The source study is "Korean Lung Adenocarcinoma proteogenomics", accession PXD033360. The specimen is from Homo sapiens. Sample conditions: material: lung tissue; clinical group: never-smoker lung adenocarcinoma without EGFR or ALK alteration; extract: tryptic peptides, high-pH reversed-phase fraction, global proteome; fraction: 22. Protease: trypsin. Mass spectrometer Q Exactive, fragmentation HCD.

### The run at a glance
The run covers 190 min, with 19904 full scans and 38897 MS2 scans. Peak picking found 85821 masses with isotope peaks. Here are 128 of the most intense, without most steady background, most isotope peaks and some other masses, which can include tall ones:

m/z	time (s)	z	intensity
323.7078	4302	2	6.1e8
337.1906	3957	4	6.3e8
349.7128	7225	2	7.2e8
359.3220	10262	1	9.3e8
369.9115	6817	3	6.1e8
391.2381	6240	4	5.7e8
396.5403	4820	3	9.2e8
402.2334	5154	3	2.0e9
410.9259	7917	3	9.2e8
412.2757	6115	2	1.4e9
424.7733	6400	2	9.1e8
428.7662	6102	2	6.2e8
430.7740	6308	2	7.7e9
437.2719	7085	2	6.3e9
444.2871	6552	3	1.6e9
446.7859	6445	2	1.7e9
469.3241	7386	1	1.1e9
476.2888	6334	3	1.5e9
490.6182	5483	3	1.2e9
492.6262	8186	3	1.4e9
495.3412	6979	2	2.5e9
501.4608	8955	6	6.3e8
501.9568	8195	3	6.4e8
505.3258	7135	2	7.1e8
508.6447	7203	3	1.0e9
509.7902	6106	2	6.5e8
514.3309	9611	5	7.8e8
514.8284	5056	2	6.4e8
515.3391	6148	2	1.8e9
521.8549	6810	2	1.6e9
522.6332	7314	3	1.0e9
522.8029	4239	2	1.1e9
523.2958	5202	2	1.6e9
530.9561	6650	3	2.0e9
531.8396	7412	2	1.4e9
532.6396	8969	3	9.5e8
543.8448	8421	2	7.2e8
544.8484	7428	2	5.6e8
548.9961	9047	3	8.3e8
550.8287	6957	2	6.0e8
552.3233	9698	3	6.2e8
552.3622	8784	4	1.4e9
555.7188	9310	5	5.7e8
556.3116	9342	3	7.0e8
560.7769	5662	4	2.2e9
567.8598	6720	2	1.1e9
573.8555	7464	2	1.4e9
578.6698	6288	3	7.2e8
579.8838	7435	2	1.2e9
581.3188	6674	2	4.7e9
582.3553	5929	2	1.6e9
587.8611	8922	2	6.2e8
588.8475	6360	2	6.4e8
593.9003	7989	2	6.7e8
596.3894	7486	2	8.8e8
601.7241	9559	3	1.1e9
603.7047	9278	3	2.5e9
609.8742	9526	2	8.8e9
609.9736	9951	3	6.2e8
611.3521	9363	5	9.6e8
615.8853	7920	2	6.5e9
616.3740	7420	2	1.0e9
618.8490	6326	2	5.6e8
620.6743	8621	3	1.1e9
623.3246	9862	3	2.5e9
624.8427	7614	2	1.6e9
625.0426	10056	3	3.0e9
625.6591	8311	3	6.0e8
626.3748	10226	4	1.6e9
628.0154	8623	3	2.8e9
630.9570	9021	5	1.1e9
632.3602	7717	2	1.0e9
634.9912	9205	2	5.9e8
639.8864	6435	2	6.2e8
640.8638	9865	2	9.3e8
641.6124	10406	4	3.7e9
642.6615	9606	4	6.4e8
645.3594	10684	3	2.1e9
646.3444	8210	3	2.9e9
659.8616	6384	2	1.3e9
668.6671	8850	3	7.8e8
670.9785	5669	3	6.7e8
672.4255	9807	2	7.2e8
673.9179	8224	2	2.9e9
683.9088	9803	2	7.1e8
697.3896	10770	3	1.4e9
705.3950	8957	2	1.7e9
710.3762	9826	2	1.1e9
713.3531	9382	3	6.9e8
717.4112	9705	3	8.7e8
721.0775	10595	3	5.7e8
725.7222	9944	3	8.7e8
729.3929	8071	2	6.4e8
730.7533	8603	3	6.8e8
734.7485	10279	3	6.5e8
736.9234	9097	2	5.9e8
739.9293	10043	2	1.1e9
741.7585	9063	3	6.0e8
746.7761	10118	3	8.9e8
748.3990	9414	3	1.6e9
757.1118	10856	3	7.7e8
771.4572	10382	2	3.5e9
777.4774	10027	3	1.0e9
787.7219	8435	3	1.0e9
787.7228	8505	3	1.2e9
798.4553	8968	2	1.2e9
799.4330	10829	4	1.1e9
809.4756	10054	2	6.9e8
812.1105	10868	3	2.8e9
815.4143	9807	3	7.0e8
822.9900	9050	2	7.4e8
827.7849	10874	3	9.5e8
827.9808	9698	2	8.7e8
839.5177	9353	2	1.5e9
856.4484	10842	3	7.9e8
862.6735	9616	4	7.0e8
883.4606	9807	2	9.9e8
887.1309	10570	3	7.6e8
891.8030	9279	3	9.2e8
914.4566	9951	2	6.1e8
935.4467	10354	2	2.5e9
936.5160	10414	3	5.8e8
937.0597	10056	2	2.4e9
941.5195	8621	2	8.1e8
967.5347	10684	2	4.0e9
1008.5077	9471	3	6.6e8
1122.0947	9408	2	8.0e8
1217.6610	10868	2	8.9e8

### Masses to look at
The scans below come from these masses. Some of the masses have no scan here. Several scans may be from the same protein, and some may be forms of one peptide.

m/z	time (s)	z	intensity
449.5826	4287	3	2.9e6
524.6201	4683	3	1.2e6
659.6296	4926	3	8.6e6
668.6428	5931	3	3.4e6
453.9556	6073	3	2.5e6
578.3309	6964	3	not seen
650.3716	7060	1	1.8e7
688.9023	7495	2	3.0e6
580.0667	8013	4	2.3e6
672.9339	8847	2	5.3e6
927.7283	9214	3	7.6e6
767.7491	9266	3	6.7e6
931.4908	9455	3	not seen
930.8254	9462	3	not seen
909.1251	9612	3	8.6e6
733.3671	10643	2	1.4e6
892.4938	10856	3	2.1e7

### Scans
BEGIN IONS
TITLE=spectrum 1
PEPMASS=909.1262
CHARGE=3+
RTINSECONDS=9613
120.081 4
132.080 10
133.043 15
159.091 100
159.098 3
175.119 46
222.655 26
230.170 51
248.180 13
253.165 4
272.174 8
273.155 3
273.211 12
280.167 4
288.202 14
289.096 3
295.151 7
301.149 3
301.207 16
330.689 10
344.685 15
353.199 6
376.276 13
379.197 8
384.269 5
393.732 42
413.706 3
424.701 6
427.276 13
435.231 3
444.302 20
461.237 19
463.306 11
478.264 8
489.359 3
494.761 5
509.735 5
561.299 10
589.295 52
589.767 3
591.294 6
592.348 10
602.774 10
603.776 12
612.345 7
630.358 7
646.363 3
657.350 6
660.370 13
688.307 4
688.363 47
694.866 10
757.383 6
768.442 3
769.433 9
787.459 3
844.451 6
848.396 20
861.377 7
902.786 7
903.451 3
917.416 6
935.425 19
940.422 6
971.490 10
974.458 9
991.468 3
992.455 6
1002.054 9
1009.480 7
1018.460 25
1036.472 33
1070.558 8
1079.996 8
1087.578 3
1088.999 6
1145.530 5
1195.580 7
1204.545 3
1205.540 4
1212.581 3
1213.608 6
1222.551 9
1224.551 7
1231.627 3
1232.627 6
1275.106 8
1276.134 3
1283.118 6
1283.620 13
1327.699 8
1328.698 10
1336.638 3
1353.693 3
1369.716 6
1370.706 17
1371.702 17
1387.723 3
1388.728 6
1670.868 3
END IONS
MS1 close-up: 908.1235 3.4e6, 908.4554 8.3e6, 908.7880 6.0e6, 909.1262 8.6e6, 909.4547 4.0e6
Shortlist:
- (tmt)-AC(cam)QVC(cam)STWIGSGVVSDLNDLRR at M+3, almost certain, 99%
Assignments: {"immonium C(cam)": 133.043, "immonium W": 159.091, "y1": 175.119, "y3++": 222.655, "whole tag": 230.170, "a1": 273.211, "y4++": 280.167, "int C(cam)Q": 289.096, "int GSGV": 301.149, "b1": 301.207, "y6++": 393.732, "y3-NH3": 427.276, "y3": 444.302, "b2": 461.237, "y8++": 494.761, "a3": 561.299, "b3": 589.295, "a4": 660.370, "b4": 688.363, "y6-H2O": 768.442, "y6-NH3": 769.433, "b5": 848.396, "b6-H2O": 917.416, "b6": 935.425, "y8-NH3": 971.490, "y18-NH3++": 1009.480, "b7-H2O": 1018.460, "b7": 1036.472, "y9-NH3": 1070.558, "y9": 1087.578, "b8-H2O": 1204.545, "b8-H2O iso1": 1205.540, "b8": 1222.551, "y13-H2O": 1369.716, "y13-NH3": 1370.706, "y13-NH3 iso1": 1371.702, "y13": 1387.723, "y13 iso1": 1388.728}

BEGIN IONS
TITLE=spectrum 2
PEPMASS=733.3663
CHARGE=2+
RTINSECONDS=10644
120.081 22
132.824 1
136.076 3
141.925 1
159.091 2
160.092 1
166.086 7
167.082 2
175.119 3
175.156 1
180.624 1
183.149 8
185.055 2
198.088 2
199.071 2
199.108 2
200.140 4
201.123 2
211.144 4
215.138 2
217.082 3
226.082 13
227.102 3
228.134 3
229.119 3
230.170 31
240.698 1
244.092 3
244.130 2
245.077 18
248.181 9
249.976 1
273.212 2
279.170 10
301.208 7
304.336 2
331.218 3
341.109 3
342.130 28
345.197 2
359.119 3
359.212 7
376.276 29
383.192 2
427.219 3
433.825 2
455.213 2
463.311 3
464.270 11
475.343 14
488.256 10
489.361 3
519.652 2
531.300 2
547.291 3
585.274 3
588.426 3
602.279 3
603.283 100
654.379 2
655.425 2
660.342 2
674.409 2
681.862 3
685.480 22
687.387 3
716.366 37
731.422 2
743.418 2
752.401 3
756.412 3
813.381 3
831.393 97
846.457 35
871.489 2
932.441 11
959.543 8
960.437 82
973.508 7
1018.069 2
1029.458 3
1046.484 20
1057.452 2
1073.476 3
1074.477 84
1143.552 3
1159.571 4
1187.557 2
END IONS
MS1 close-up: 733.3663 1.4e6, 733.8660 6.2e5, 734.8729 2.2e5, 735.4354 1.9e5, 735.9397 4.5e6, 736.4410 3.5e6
Shortlist:
- (tmt)-EEDIDENLLF, almost certain, 99%
Assignments: {"immonium F": 120.081, "y1": 166.086, "int NL-CO": 200.140, "int DI-CO": 201.123, "int ED-CO": 217.082, "int EN-H2O": 226.082, "int NL": 228.134, "int DI": 229.119, "whole tag": 230.170, "int EN": 244.092, "int ED": 245.077, "y2": 279.170, "a1": 331.218, "int DEN-H2O": 341.109, "int DEN": 359.119, "b1": 359.212, "b2": 488.256, "b3-H2O": 585.274, "b3": 603.283, "b4": 716.366, "b5-H2O": 813.381, "b5": 831.393, "a6": 932.441, "b6": 960.437, "a7": 1046.484, "b7-NH3": 1057.452, "b7": 1074.477, "a8": 1159.571, "b8": 1187.557}

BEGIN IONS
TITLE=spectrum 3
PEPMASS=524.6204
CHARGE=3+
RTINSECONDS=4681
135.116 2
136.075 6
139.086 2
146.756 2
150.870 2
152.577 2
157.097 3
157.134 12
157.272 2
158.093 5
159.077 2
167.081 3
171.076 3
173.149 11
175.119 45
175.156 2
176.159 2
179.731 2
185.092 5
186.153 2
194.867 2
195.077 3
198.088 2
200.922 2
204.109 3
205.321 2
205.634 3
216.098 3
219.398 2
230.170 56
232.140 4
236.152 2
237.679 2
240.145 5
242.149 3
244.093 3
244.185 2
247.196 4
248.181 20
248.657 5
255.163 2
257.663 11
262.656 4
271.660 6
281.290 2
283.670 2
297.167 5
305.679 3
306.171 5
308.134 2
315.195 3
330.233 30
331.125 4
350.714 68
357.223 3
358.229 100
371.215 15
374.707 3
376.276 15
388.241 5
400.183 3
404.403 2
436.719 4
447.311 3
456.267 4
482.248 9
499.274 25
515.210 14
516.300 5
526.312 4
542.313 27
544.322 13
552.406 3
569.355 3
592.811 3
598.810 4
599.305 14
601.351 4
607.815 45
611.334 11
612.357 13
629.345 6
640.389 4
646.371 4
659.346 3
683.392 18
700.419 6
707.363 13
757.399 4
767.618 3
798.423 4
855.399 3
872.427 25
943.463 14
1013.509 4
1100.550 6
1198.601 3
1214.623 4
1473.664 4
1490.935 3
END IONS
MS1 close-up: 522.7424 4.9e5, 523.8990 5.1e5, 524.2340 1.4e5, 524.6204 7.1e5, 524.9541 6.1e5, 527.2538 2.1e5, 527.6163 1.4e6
Shortlist:
- (tmt)-QPSSQDALQGRR, almost certain, 99%
Assignments: {"int PS-CO": 157.097, "y1-NH3": 158.093, "int PS-H2O": 167.081, "y1": 175.119, "int PS": 185.092, "int SQ-H2O": 198.088, "int SQ": 216.098, "whole tag": 230.170, "int LQ": 242.149, "int QD": 244.093, "y5++": 315.195, "a1": 330.233, "int SQD": 331.125, "y6++": 350.714, "b1": 358.229, "y3-NH3": 371.215, "y3": 388.241, "int PSSQ": 400.183, "y4-NH3": 499.274, "int PSSQD": 515.210, "y4": 516.300, "b3": 542.313, "y11-H2O++": 598.810, "y11-NH3++": 599.305, "a4": 601.351, "y11++": 607.815, "b4-H2O": 611.334, "y5-NH3": 612.357, "b4": 629.345, "y6-NH3": 683.392, "y6": 700.419, "b5": 757.399, "y7-NH3": 798.423, "b6-NH3": 855.399, "b6": 872.427, "b7": 943.463, "y9-NH3": 1013.509, "y10-NH3": 1100.550, "y11": 1214.623}

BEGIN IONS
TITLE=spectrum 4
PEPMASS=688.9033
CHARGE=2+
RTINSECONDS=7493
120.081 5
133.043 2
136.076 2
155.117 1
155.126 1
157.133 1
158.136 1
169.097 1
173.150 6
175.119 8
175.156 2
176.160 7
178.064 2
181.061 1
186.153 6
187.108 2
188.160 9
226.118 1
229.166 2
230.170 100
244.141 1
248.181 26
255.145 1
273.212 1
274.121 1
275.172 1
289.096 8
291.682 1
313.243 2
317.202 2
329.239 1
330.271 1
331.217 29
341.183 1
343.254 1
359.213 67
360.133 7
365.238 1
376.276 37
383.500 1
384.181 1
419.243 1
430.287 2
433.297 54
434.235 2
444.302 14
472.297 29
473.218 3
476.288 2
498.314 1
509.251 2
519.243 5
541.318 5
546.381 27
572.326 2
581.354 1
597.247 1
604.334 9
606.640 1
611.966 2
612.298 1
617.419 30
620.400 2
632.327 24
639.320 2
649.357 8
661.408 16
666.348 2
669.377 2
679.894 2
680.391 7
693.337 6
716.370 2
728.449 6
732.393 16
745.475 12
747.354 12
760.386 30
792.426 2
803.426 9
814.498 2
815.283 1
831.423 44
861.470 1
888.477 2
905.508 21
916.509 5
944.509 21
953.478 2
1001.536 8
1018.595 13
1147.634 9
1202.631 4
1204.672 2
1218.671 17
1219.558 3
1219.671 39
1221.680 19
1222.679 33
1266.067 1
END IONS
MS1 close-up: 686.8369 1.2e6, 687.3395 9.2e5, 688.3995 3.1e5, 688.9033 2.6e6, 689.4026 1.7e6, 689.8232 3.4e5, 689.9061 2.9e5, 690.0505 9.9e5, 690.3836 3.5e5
Shortlist:
- (tmt)-EIC(cam)QAIGK(tmt), almost certain, 99%
Assignments: {"immonium C(cam)": 133.043, "whole tag": 230.170, "int IC(cam)": 274.121, "int C(cam)Q": 289.096, "a1": 331.217, "b1": 359.213, "int C(cam)QA": 360.133, "y1": 376.276, "y2": 433.297, "a2": 444.302, "b2": 472.297, "int IC(cam)QA": 473.218, "y3": 546.381, "a3": 604.334, "y4": 617.419, "b3": 632.327, "prec-H2O++": 679.894, "prec-NH3++": 680.391, "y5-NH3": 728.449, "a4": 732.393, "y5": 745.475, "b4": 760.386, "a5": 803.426, "b5": 831.423, "y6-NH3": 888.477, "y6": 905.508, "a6": 916.509, "b6": 944.509, "b7": 1001.536, "y7": 1018.595}

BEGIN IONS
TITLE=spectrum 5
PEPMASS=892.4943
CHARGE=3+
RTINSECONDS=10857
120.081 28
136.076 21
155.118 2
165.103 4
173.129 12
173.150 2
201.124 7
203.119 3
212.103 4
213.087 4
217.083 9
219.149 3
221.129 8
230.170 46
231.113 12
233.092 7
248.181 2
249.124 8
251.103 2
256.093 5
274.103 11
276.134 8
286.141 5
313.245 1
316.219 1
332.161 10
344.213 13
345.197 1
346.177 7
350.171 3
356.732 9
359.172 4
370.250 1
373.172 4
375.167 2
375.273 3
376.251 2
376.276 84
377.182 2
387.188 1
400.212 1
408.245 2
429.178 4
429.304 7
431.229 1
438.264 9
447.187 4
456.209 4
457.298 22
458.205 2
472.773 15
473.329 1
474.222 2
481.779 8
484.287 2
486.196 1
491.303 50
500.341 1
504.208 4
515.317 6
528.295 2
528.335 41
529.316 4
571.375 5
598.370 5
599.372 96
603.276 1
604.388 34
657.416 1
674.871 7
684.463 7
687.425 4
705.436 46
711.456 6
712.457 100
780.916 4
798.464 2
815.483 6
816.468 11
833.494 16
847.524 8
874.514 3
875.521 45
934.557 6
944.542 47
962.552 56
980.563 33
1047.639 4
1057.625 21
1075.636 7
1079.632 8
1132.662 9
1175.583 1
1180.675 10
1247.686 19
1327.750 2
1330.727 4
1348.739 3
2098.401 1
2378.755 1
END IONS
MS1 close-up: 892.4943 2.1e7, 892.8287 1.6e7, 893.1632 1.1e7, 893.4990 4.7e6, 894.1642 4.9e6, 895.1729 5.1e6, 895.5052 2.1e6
Shortlist:
- (tmt)-NLAALYSIGDTFTVFQTLDK(tmt), almost certain, 99%
Assignments: {"immonium F": 120.081, "immonium Y": 136.076, "int SI-CO": 173.129, "int SI": 201.124, "int DT": 217.083, "int TF-CO": 221.129, "whole tag": 230.170, "int TF-H2O": 231.113, "int YS-H2O": 233.092, "int TF": 249.124, "int YS": 251.103, "int GDT-H2O": 256.093, "int GDT": 274.103, "int FQ": 276.134, "int IGD": 286.141, "a1": 316.219, "int TFT-H2O": 332.161, "b1": 344.213, "int TFT": 350.171, "int FQT-H2O": 359.172, "int SIGD": 373.172, "y1": 376.276, "int FQT": 377.182, "int IGDT": 387.188, "y5-H2O++": 408.245, "a2": 429.304, "b2": 457.298, "y6-H2O++": 481.779, "y2": 491.303, "a3": 500.341, "b3": 528.335, "a4": 571.375, "b4": 599.372, "y3": 604.388, "a5": 684.463, "y4-H2O": 687.425, "y4": 705.436, "b5": 712.457, "y5-H2O": 815.483, "y5-NH3": 816.468, "y5": 833.494, "a6": 847.524, "b6": 875.521, "a7": 934.557, "b7-H2O": 944.542, "b7": 962.552, "y6": 980.563, "a8": 1047.639, "b8-H2O": 1057.625, "b8": 1075.636, "y7": 1079.632, "b9": 1132.662, "y8": 1180.675, "b10": 1247.686, "y9": 1327.750, "b11-H2O": 1330.727, "b11": 1348.739}

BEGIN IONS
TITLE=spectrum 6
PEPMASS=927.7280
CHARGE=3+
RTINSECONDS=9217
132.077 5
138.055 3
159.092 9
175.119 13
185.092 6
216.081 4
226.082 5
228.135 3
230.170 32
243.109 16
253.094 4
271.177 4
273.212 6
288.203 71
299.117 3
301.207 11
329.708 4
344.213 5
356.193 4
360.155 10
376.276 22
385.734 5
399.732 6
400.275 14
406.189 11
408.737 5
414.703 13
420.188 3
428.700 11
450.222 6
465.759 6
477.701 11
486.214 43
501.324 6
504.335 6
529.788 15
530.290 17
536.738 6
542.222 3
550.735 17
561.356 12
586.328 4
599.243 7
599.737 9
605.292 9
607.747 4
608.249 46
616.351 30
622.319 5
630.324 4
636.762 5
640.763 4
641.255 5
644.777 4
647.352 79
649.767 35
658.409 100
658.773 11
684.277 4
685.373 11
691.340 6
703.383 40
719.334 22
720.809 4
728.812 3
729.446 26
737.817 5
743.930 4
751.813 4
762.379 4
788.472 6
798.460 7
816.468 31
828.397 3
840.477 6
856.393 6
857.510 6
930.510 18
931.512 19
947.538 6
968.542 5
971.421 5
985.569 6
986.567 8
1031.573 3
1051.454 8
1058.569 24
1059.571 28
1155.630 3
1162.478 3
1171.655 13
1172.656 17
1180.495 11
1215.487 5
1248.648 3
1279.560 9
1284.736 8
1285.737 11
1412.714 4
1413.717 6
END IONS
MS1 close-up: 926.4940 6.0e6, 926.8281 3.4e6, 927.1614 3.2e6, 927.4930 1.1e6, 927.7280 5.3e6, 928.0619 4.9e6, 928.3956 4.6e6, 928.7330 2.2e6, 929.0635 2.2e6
Shortlist:
- (tmt)-NTC(cam)NHDEDTWVEC(cam)EDPFDLR, almost certain, 99%
Assignments: {"immonium W": 159.092, "y1": 175.119, "whole tag": 230.170, "y2-NH3": 271.177, "y2": 288.203, "b1": 344.213, "int DPF": 360.155, "b5-NH3++": 420.188, "b5++": 428.700, "b6-NH3++": 477.701, "b6++": 486.214, "b7-NH3++": 542.222, "b7++": 550.735, "b8-H2O++": 599.243, "b8-NH3++": 599.737, "b3": 605.292, "b8++": 608.249, "y5-NH3": 630.324, "y5": 647.352, "b9-H2O++": 649.767, "b9++": 658.773, "a4": 691.340, "b4": 719.334, "b10++": 751.813, "y6": 762.379, "a5": 828.397, "b5": 856.393, "b6": 971.421, "y8": 1051.454, "y9-H2O": 1162.478, "y9": 1180.495, "b8": 1215.487, "y10": 1279.560}

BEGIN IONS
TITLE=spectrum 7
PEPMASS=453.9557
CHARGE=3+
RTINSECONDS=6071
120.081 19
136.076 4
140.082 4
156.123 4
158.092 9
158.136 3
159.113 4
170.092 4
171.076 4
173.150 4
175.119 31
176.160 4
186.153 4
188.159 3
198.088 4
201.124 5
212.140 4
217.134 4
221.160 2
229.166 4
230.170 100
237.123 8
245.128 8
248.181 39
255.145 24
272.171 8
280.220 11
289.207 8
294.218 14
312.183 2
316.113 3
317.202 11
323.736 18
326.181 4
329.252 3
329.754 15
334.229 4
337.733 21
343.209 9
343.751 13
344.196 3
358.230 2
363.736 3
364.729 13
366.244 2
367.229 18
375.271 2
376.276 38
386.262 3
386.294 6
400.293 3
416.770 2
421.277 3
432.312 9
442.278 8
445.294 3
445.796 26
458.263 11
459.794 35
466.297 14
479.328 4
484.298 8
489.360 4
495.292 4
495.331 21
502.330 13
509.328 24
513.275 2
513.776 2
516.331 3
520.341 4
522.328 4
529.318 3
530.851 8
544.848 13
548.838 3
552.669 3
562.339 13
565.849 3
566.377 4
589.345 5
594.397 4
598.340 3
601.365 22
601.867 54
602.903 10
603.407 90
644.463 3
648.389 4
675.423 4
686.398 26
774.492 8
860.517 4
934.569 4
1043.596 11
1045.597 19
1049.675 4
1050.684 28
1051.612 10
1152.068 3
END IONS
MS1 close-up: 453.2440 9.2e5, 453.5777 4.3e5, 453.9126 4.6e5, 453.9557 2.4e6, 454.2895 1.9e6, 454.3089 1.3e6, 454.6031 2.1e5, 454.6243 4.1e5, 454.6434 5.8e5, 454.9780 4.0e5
Shortlist:
- (tmt)-SK(tmt)PFVAPR, almost certain, 99%
Assignments: {"immonium F": 120.081, "y1-NH3": 158.092, "y1": 175.119, "whole tag": 230.170, "y2-NH3": 255.145, "y2": 272.171, "a1": 289.207, "b1": 317.202, "y3-NH3": 326.181, "b2++": 337.733, "y3": 343.209, "int PFV": 344.196, "b3++": 386.262, "y4": 442.278, "b4++": 459.794, "b5++": 509.328, "y7++": 522.328, "b6++": 544.848, "y5": 589.345, "y6": 686.398}

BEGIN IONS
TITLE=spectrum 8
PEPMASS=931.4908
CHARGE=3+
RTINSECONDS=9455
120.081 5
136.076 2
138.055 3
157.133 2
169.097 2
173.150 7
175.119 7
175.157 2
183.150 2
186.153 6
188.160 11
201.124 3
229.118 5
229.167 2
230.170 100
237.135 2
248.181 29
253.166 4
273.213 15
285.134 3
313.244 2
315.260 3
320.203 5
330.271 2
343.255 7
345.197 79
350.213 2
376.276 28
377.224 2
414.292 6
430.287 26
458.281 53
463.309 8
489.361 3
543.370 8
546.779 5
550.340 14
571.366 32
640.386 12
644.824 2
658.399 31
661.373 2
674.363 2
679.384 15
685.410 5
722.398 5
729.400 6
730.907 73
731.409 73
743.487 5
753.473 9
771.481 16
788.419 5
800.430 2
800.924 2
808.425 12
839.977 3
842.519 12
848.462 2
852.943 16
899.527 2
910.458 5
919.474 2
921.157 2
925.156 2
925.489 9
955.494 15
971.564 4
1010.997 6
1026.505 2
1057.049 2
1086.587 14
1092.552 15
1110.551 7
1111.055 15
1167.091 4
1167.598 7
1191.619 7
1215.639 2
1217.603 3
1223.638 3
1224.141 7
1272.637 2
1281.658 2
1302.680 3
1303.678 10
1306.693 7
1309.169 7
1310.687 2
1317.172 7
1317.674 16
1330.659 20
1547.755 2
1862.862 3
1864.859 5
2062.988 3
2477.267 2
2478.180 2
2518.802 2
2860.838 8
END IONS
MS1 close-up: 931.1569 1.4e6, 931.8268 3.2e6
Shortlist:
- (tmt)-DIISIAEDEDLRVHFEESSK(tmt) at M+2, almost certain, 99%
Assignments: {"immonium F": 120.081, "int IS": 201.124, "int DL": 229.118, "whole tag": 230.170, "int VH": 237.135, "int HF": 285.134, "b1": 345.197, "y1": 376.276, "a2": 430.287, "b2": 458.281, "y2": 463.309, "a3": 543.370, "y7++": 546.779, "y3": 550.340, "b3": 571.366, "b4-H2O": 640.386, "b4": 658.399, "y4-H2O": 661.373, "y9++": 674.363, "y4": 679.384, "y10-NH3++": 722.398, "y10++": 730.907, "y10++ iso1": 731.409, "a5": 743.487, "b5-H2O": 753.473, "b5": 771.481, "y11++": 788.419, "b12++": 800.430, "y5": 808.425, "b6": 842.519, "y12++": 852.943, "y13++": 910.458, "prec-NH3+++": 925.156, "prec-NH3+++ iso1": 925.489, "y6": 955.494, "b7": 971.564, "b8": 1086.587, "y7": 1092.552, "y17++": 1110.551, "y17++ iso1": 1111.055, "y18++": 1167.091, "y18++ iso1": 1167.598, "y8": 1191.619, "b9": 1215.639, "y19++": 1223.638, "y19++ iso1": 1224.141, "b10": 1330.659}

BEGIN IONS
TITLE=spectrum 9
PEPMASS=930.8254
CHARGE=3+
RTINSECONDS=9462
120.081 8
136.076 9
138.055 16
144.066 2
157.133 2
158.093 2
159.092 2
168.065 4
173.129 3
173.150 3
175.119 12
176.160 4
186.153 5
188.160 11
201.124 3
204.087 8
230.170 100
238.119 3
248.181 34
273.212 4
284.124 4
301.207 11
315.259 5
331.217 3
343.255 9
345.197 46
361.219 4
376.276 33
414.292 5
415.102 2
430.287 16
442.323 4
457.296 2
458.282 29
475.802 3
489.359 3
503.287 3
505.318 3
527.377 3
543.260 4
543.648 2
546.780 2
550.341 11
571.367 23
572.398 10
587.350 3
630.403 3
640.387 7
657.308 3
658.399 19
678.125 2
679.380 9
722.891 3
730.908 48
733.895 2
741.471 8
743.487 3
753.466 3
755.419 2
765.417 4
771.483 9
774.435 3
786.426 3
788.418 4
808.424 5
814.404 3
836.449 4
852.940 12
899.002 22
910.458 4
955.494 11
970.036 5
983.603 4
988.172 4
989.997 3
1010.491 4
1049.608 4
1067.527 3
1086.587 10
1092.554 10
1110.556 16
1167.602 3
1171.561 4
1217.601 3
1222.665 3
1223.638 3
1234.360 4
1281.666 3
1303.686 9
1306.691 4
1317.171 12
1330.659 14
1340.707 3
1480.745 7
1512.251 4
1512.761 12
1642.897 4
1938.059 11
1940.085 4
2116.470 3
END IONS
Shortlist:
- (tmt)-DIISIAEDEDLRVHFEESSK(tmt), almost certain, 99%
Assignments: {"immonium F": 120.081, "int IS-CO": 173.129, "int IS": 201.124, "whole tag": 230.170, "b1": 345.197, "y1": 376.276, "a2": 430.287, "b2": 458.282, "y7++": 546.780, "y3": 550.341, "b3": 571.367, "a4": 630.403, "b4-H2O": 640.387, "b4": 658.399, "y4": 679.380, "y10++": 730.908, "a5": 743.487, "b5-H2O": 753.466, "b5": 771.483, "y11++": 788.418, "y5": 808.424, "y12++": 852.940, "y13++": 910.458, "y6": 955.494, "y15++": 1010.491, "b8": 1086.587, "y7": 1092.554, "y17++": 1110.556, "y19++": 1223.638, "b10": 1330.659}
Further peaks fit a co-eluting peptide: (tmt)-AILVDLEPGTM(ox)DSVR (2+, m/z 931.00): y1 175.119, y3 361.219, b2 414.292, b3 527.377, b5 741.471, b7 983.603

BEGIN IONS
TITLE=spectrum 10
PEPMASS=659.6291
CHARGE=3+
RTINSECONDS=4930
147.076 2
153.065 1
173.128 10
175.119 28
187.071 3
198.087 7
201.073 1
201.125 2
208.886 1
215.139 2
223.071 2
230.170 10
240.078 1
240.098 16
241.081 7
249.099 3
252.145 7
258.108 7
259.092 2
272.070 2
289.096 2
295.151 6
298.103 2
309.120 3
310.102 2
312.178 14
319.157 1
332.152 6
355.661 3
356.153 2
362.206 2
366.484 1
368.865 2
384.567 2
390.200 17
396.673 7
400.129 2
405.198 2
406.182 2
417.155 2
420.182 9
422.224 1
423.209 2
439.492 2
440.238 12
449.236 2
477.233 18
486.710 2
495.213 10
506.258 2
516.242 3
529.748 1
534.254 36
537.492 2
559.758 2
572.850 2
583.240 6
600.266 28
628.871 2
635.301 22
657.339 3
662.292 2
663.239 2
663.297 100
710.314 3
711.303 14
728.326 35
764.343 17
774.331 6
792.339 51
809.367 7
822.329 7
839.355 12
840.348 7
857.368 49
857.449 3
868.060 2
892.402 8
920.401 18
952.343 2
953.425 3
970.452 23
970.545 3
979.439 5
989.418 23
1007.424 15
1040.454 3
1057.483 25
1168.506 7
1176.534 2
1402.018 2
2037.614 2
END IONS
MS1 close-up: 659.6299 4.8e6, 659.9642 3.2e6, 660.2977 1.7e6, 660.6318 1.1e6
Shortlist:
- (tmt)-C(cam)SGEEQSLEQC(cam)QHR, almost certain, 99%
Assignments: {"int SL-CO": 173.128, "y1": 175.119, "int GE": 187.071, "int SL": 201.125, "whole tag": 230.170, "int EQ-H2O": 240.098, "int EE-H2O": 241.081, "int EQ": 258.108, "int EE": 259.092, "int QC(cam)": 289.096, "y2-NH3": 295.151, "y2": 312.178, "y5-NH3++": 356.153, "a1": 362.206, "b1": 390.200, "int QC(cam)Q": 417.155, "y6-H2O++": 420.182, "y3-H2O": 422.224, "y3-NH3": 423.209, "y3": 440.238, "a2": 449.236, "b2": 477.233, "a3": 506.258, "b3-H2O": 516.242, "b3": 534.254, "y4-NH3": 583.240, "y4": 600.266, "a4": 635.301, "b4": 663.297, "y5-NH3": 711.303, "y5": 728.326, "a5": 764.343, "b5-H2O": 774.331, "b5": 792.339, "y6-H2O": 839.355, "y6-NH3": 840.348, "y6": 857.368, "a6": 892.402, "b6": 920.401, "y7-NH3": 953.425, "y7": 970.452, "a7": 979.439, "b7-H2O": 989.418, "b7": 1007.424, "y8-NH3": 1040.454, "y8": 1057.483, "y9-NH3": 1168.506}

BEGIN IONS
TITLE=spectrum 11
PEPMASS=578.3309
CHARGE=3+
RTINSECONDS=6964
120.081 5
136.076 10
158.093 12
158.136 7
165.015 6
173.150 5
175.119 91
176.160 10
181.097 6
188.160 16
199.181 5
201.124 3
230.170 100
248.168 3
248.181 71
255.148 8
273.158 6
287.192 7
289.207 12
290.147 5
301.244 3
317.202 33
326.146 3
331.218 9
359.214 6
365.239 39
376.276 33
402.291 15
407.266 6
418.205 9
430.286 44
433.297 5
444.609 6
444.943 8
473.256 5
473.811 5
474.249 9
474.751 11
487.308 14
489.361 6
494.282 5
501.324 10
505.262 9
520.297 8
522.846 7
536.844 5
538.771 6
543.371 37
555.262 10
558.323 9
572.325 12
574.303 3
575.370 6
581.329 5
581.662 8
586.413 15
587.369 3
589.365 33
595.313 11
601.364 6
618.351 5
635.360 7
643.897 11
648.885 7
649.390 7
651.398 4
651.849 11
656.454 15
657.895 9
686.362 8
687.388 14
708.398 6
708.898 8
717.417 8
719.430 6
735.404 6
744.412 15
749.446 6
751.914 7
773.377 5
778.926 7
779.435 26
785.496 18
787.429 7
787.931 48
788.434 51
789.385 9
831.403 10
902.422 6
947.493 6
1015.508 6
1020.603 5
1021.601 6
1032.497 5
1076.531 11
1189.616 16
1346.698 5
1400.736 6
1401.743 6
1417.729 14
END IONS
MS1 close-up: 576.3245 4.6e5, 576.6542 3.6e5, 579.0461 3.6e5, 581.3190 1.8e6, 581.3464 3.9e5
Shortlist: unknown

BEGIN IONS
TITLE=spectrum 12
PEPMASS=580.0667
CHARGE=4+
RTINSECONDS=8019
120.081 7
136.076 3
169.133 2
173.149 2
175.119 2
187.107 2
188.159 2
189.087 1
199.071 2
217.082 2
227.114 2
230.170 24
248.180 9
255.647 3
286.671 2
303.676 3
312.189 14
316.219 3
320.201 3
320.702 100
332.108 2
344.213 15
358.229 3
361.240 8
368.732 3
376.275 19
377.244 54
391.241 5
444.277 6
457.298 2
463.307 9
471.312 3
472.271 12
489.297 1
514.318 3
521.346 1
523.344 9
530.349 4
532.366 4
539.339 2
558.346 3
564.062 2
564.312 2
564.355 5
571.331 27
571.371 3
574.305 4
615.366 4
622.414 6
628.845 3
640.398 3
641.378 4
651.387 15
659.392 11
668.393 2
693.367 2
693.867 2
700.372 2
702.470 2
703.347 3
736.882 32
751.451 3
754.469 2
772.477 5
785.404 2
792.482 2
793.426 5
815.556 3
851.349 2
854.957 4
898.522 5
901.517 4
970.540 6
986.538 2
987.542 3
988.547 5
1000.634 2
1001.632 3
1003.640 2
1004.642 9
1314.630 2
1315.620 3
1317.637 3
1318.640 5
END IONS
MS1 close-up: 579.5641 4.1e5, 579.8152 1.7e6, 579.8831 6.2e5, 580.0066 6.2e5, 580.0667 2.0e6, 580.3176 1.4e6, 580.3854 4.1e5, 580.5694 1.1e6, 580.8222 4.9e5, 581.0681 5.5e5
Shortlist:
- (tmt)-NQM(ox)LISEDSRFEVFK(tmt), highly likely, 90%
Assignments: {"immonium F": 120.081, "whole tag": 230.170, "a1": 316.219, "int SED": 332.108, "b1": 344.213, "y1": 376.275, "a2": 444.277, "b2": 472.271, "y2": 523.344, "prec-CH4SO++++": 564.062, "prec-CH4SO++++ iso1": 564.312, "y7++": 571.331, "y3": 622.414, "y8++": 628.845, "b4-CH4SO": 668.393, "y9++": 693.367, "y9++ iso1": 693.867, "y10++": 736.882, "y4": 751.451, "y11++": 793.426, "y5": 898.522}
Further peaks fit a co-eluting peptide: (tmt)-QISTLESVSTSK(tmt) (3+, m/z 580.01): y2 463.307, b2 471.312, b3 558.346, y3 564.355, y4 651.387, b4 659.392, b5 772.477, b6 901.517, b7 988.547

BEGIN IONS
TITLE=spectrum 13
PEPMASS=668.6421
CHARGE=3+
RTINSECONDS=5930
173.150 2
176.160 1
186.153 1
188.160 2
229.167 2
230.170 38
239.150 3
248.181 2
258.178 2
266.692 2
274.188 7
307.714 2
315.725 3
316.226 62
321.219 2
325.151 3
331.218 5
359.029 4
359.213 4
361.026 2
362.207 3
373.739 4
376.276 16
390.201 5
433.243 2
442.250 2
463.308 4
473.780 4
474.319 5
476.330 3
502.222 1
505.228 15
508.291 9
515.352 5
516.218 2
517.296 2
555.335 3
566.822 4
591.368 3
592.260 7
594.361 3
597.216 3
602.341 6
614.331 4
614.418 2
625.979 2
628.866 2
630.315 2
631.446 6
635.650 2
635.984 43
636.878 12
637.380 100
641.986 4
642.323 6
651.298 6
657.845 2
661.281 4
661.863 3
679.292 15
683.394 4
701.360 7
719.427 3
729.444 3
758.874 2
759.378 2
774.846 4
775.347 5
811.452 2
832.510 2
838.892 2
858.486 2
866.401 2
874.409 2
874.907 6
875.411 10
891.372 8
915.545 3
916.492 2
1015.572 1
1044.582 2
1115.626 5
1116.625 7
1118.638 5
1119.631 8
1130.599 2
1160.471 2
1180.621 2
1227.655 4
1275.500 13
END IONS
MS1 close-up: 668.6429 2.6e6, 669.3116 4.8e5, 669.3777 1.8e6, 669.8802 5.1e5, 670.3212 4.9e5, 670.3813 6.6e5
Shortlist: no peptide assigned

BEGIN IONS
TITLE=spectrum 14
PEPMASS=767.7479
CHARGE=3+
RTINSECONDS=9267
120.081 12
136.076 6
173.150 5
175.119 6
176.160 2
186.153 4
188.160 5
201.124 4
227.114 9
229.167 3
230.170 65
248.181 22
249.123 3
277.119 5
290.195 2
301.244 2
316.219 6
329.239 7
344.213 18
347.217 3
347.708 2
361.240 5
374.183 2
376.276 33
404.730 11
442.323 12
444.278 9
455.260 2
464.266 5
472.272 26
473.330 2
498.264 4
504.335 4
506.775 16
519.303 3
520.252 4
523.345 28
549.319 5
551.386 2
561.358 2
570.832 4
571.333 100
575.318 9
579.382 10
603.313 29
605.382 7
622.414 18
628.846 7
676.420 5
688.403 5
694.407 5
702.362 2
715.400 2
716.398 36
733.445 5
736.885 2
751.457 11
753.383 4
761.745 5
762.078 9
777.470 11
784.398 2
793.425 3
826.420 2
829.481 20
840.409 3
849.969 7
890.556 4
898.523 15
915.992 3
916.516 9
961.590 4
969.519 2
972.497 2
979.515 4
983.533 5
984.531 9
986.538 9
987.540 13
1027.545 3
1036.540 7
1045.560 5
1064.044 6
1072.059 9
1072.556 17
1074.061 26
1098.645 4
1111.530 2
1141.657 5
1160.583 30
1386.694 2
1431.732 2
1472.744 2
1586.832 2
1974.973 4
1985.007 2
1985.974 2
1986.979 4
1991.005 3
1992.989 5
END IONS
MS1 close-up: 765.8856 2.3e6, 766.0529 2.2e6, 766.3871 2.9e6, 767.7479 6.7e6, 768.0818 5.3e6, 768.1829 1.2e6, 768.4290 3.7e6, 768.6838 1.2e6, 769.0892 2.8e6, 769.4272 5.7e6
Compared with scan 12, this peptide measures about 16.02 Da lighter. The peaks in common include that scan's y2, y3, y4, y5, y7++, y8++, y10++ and y11++.
Shortlist:
- (tmt)-NQMLISEDSRFEVFK(tmt), almost certain, 99%
Assignments: {"immonium F": 120.081, "int IS": 201.124, "whole tag": 230.170, "int FE-CO": 249.123, "int FE": 277.119, "a1": 316.219, "b1": 344.213, "y1": 376.276, "a2": 444.278, "b2": 472.272, "y6-NH3++": 519.303, "int SRFE": 520.252, "y2": 523.345, "y7++": 571.333, "a3": 575.318, "b3": 603.313, "y3-NH3": 605.382, "y3": 622.414, "y8++": 628.846, "a4": 688.403, "b10++": 702.362, "b4": 716.398, "y4-H2O": 733.445, "y10++": 736.885, "y4": 751.457, "prec-H2O+++": 761.745, "prec-NH3+++": 762.078, "y11++": 793.425, "b5": 829.481, "y12++": 849.969, "y5": 898.523, "b6": 916.516, "y14++": 979.515, "b7-H2O": 1027.545, "b7": 1045.560, "y7": 1141.657, "b8": 1160.583, "b10-NH3": 1386.694}

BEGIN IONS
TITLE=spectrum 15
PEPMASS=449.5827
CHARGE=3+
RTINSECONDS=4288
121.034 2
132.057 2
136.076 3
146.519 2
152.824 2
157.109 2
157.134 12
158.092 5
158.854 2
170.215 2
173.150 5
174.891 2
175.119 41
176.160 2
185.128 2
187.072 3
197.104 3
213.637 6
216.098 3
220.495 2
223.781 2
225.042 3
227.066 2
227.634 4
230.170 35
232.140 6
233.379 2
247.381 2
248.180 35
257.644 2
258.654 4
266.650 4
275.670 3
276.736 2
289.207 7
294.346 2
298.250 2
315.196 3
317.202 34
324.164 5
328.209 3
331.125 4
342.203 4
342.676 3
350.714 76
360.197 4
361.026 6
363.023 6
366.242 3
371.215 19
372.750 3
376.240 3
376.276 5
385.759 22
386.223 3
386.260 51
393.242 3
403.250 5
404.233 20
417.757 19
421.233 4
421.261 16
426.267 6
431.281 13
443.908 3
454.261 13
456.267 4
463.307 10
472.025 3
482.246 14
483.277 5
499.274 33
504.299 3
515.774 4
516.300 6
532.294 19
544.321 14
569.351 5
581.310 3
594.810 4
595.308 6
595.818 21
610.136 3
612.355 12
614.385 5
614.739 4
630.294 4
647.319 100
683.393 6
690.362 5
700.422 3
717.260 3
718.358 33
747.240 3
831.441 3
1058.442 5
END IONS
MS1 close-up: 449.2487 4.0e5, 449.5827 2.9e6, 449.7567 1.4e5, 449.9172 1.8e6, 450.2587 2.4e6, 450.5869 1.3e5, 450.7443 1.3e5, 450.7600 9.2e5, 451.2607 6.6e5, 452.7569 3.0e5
Relative to scan 3, this peptide measures about 225.11 Da lighter. Recurring here: that scan's y1, y4, y5++, y6 and y6++. Shifted by that mass: scan 3's b3 to 317.202 (b1 here), b4 to 404.233 (b2 here), b5 to 532.294 (b3 here), b6 to 647.319 (b4 here), b7 to 718.358 (b5 here).
Shortlist:
- (tmt)-SSQDALQGRR, almost certain, 99%
Assignments: {"y1-H2O": 157.109, "int AL-CO": 157.134, "y1-NH3": 158.092, "y1": 175.119, "int AL": 185.128, "int DA": 187.072, "int SQ": 216.098, "whole tag": 230.170, "y4++": 258.654, "a1": 289.207, "y5++": 315.196, "b1": 317.202, "int SQD": 331.125, "y6-NH3++": 342.203, "y6++": 350.714, "y3-NH3": 371.215, "a2": 376.240, "b2-H2O": 386.223, "b2": 404.233, "prec-NH3+++": 443.908, "y4-NH3": 499.274, "a3": 504.299, "y9++": 515.774, "y4": 516.300, "b3": 532.294, "y5-NH3": 612.355, "b4-NH3": 630.294, "b4": 647.319, "y6-NH3": 683.393, "a5": 690.362, "y6": 700.422, "b5": 718.358, "b6": 831.441}

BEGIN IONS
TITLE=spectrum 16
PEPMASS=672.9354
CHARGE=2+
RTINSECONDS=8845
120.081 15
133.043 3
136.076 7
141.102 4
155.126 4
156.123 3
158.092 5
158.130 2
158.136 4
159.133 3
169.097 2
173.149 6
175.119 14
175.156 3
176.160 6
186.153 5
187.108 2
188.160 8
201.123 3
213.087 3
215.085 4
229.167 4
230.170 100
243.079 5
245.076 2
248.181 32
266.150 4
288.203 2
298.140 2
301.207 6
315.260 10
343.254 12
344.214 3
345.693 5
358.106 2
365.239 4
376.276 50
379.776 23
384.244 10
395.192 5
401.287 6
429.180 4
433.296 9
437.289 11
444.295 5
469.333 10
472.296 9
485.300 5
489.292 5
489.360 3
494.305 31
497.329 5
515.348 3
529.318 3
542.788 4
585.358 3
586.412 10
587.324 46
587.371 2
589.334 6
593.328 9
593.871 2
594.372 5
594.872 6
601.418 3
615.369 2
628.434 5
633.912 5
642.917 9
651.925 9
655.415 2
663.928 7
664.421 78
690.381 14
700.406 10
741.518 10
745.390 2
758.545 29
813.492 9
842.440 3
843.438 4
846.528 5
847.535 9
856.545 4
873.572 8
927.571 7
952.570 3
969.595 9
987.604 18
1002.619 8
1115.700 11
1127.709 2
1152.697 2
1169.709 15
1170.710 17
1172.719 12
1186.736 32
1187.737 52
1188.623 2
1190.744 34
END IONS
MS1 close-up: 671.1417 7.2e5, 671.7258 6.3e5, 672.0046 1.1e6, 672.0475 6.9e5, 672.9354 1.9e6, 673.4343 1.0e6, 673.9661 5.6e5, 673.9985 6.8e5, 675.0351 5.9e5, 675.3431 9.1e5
Shortlist:
- (tmt)-LEDLLRK(tmt), about even, 55%
- (tmt)-LEDIIRK(tmt), less likely, 35%
The sequence fits with Ile and with Leu.
Assignments, taking the likeliest candidate: {"whole tag": 230.170, "a1": 315.260, "b1": 343.254, "y1": 376.276, "y4++": 379.776, "y5++": 437.289, "b2": 472.296, "b6++": 485.300, "y2-NH3": 515.348, "b3": 587.324, "y3-NH3": 628.434, "prec-H2O++": 663.928, "prec-NH3++": 664.421, "b4": 700.406, "y4-NH3": 741.518, "y4": 758.545, "b5": 813.492, "y5-NH3": 856.545, "y5": 873.572, "b6-NH3": 952.570, "b6": 969.595, "y6": 1002.619}

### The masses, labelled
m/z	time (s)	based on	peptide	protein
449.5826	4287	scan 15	(tmt)-SSQDALQGRR	PTK7
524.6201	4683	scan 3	(tmt)-QPSSQDALQGRR	PTK7
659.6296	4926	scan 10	(tmt)-C(cam)SGEEQSLEQC(cam)QHR	CD5L
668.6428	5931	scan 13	unknown	-
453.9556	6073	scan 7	(tmt)-SK(tmt)PFVAPR	HEATR5B
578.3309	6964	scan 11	unknown	-
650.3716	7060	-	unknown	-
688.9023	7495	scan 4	(tmt)-EIC(cam)QAIGK(tmt)	HEATR5B
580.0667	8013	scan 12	(tmt)-NQM(ox)LISEDSRFEVFK(tmt)	PTK7
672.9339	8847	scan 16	(tmt)-LEDLLRK(tmt) (I or L uncertain)	XRCC6 (or a close relative)
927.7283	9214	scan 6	(tmt)-NTC(cam)NHDEDTWVEC(cam)EDPFDLR	CD5L
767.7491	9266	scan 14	(tmt)-NQMLISEDSRFEVFK(tmt)	PTK7
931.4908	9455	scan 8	(tmt)-DIISIAEDEDLRVHFEESSK(tmt) at M+2	XRCC6
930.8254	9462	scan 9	(tmt)-DIISIAEDEDLRVHFEESSK(tmt)	XRCC6
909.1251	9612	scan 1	(tmt)-AC(cam)QVC(cam)STWIGSGVVSDLNDLRR at M+3	HEATR5B
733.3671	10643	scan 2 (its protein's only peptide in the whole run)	(tmt)-EEDIDENLLF	SPARCL1 (rests on one peptide)
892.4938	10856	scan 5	(tmt)-NLAALYSIGDTFTVFQTLDK(tmt)	HEATR5B

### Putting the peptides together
- Scans 1, 4, 5 and 7: 4 peptides of HEAT repeat-containing protein 5B (HEATR5B, Q9P2D3). These scans cover residues 75-94, 380-387, 1237-1244 and 1366-1387 of its 2071 residues.
- Scans 3, 12, 14 and 15: 3 peptides of Inactive tyrosine-protein kinase 7 (PTK7, Q13308). These scans cover residues 37-48 and 448-462 of its 1070 residues.
- Scans 6 and 10: 2 peptides of CD5 antigen-like (CD5L, O43866). These scans cover residues 226-245 and 315-328 of its 347 residues.
- Scans 8, 9 and 16: 2 peptides of X-ray repair cross-complementing protein 6 (XRCC6, P12956). These scans cover residues 219-245 of its 609 residues. 1 of the peptides could also come from a close relative.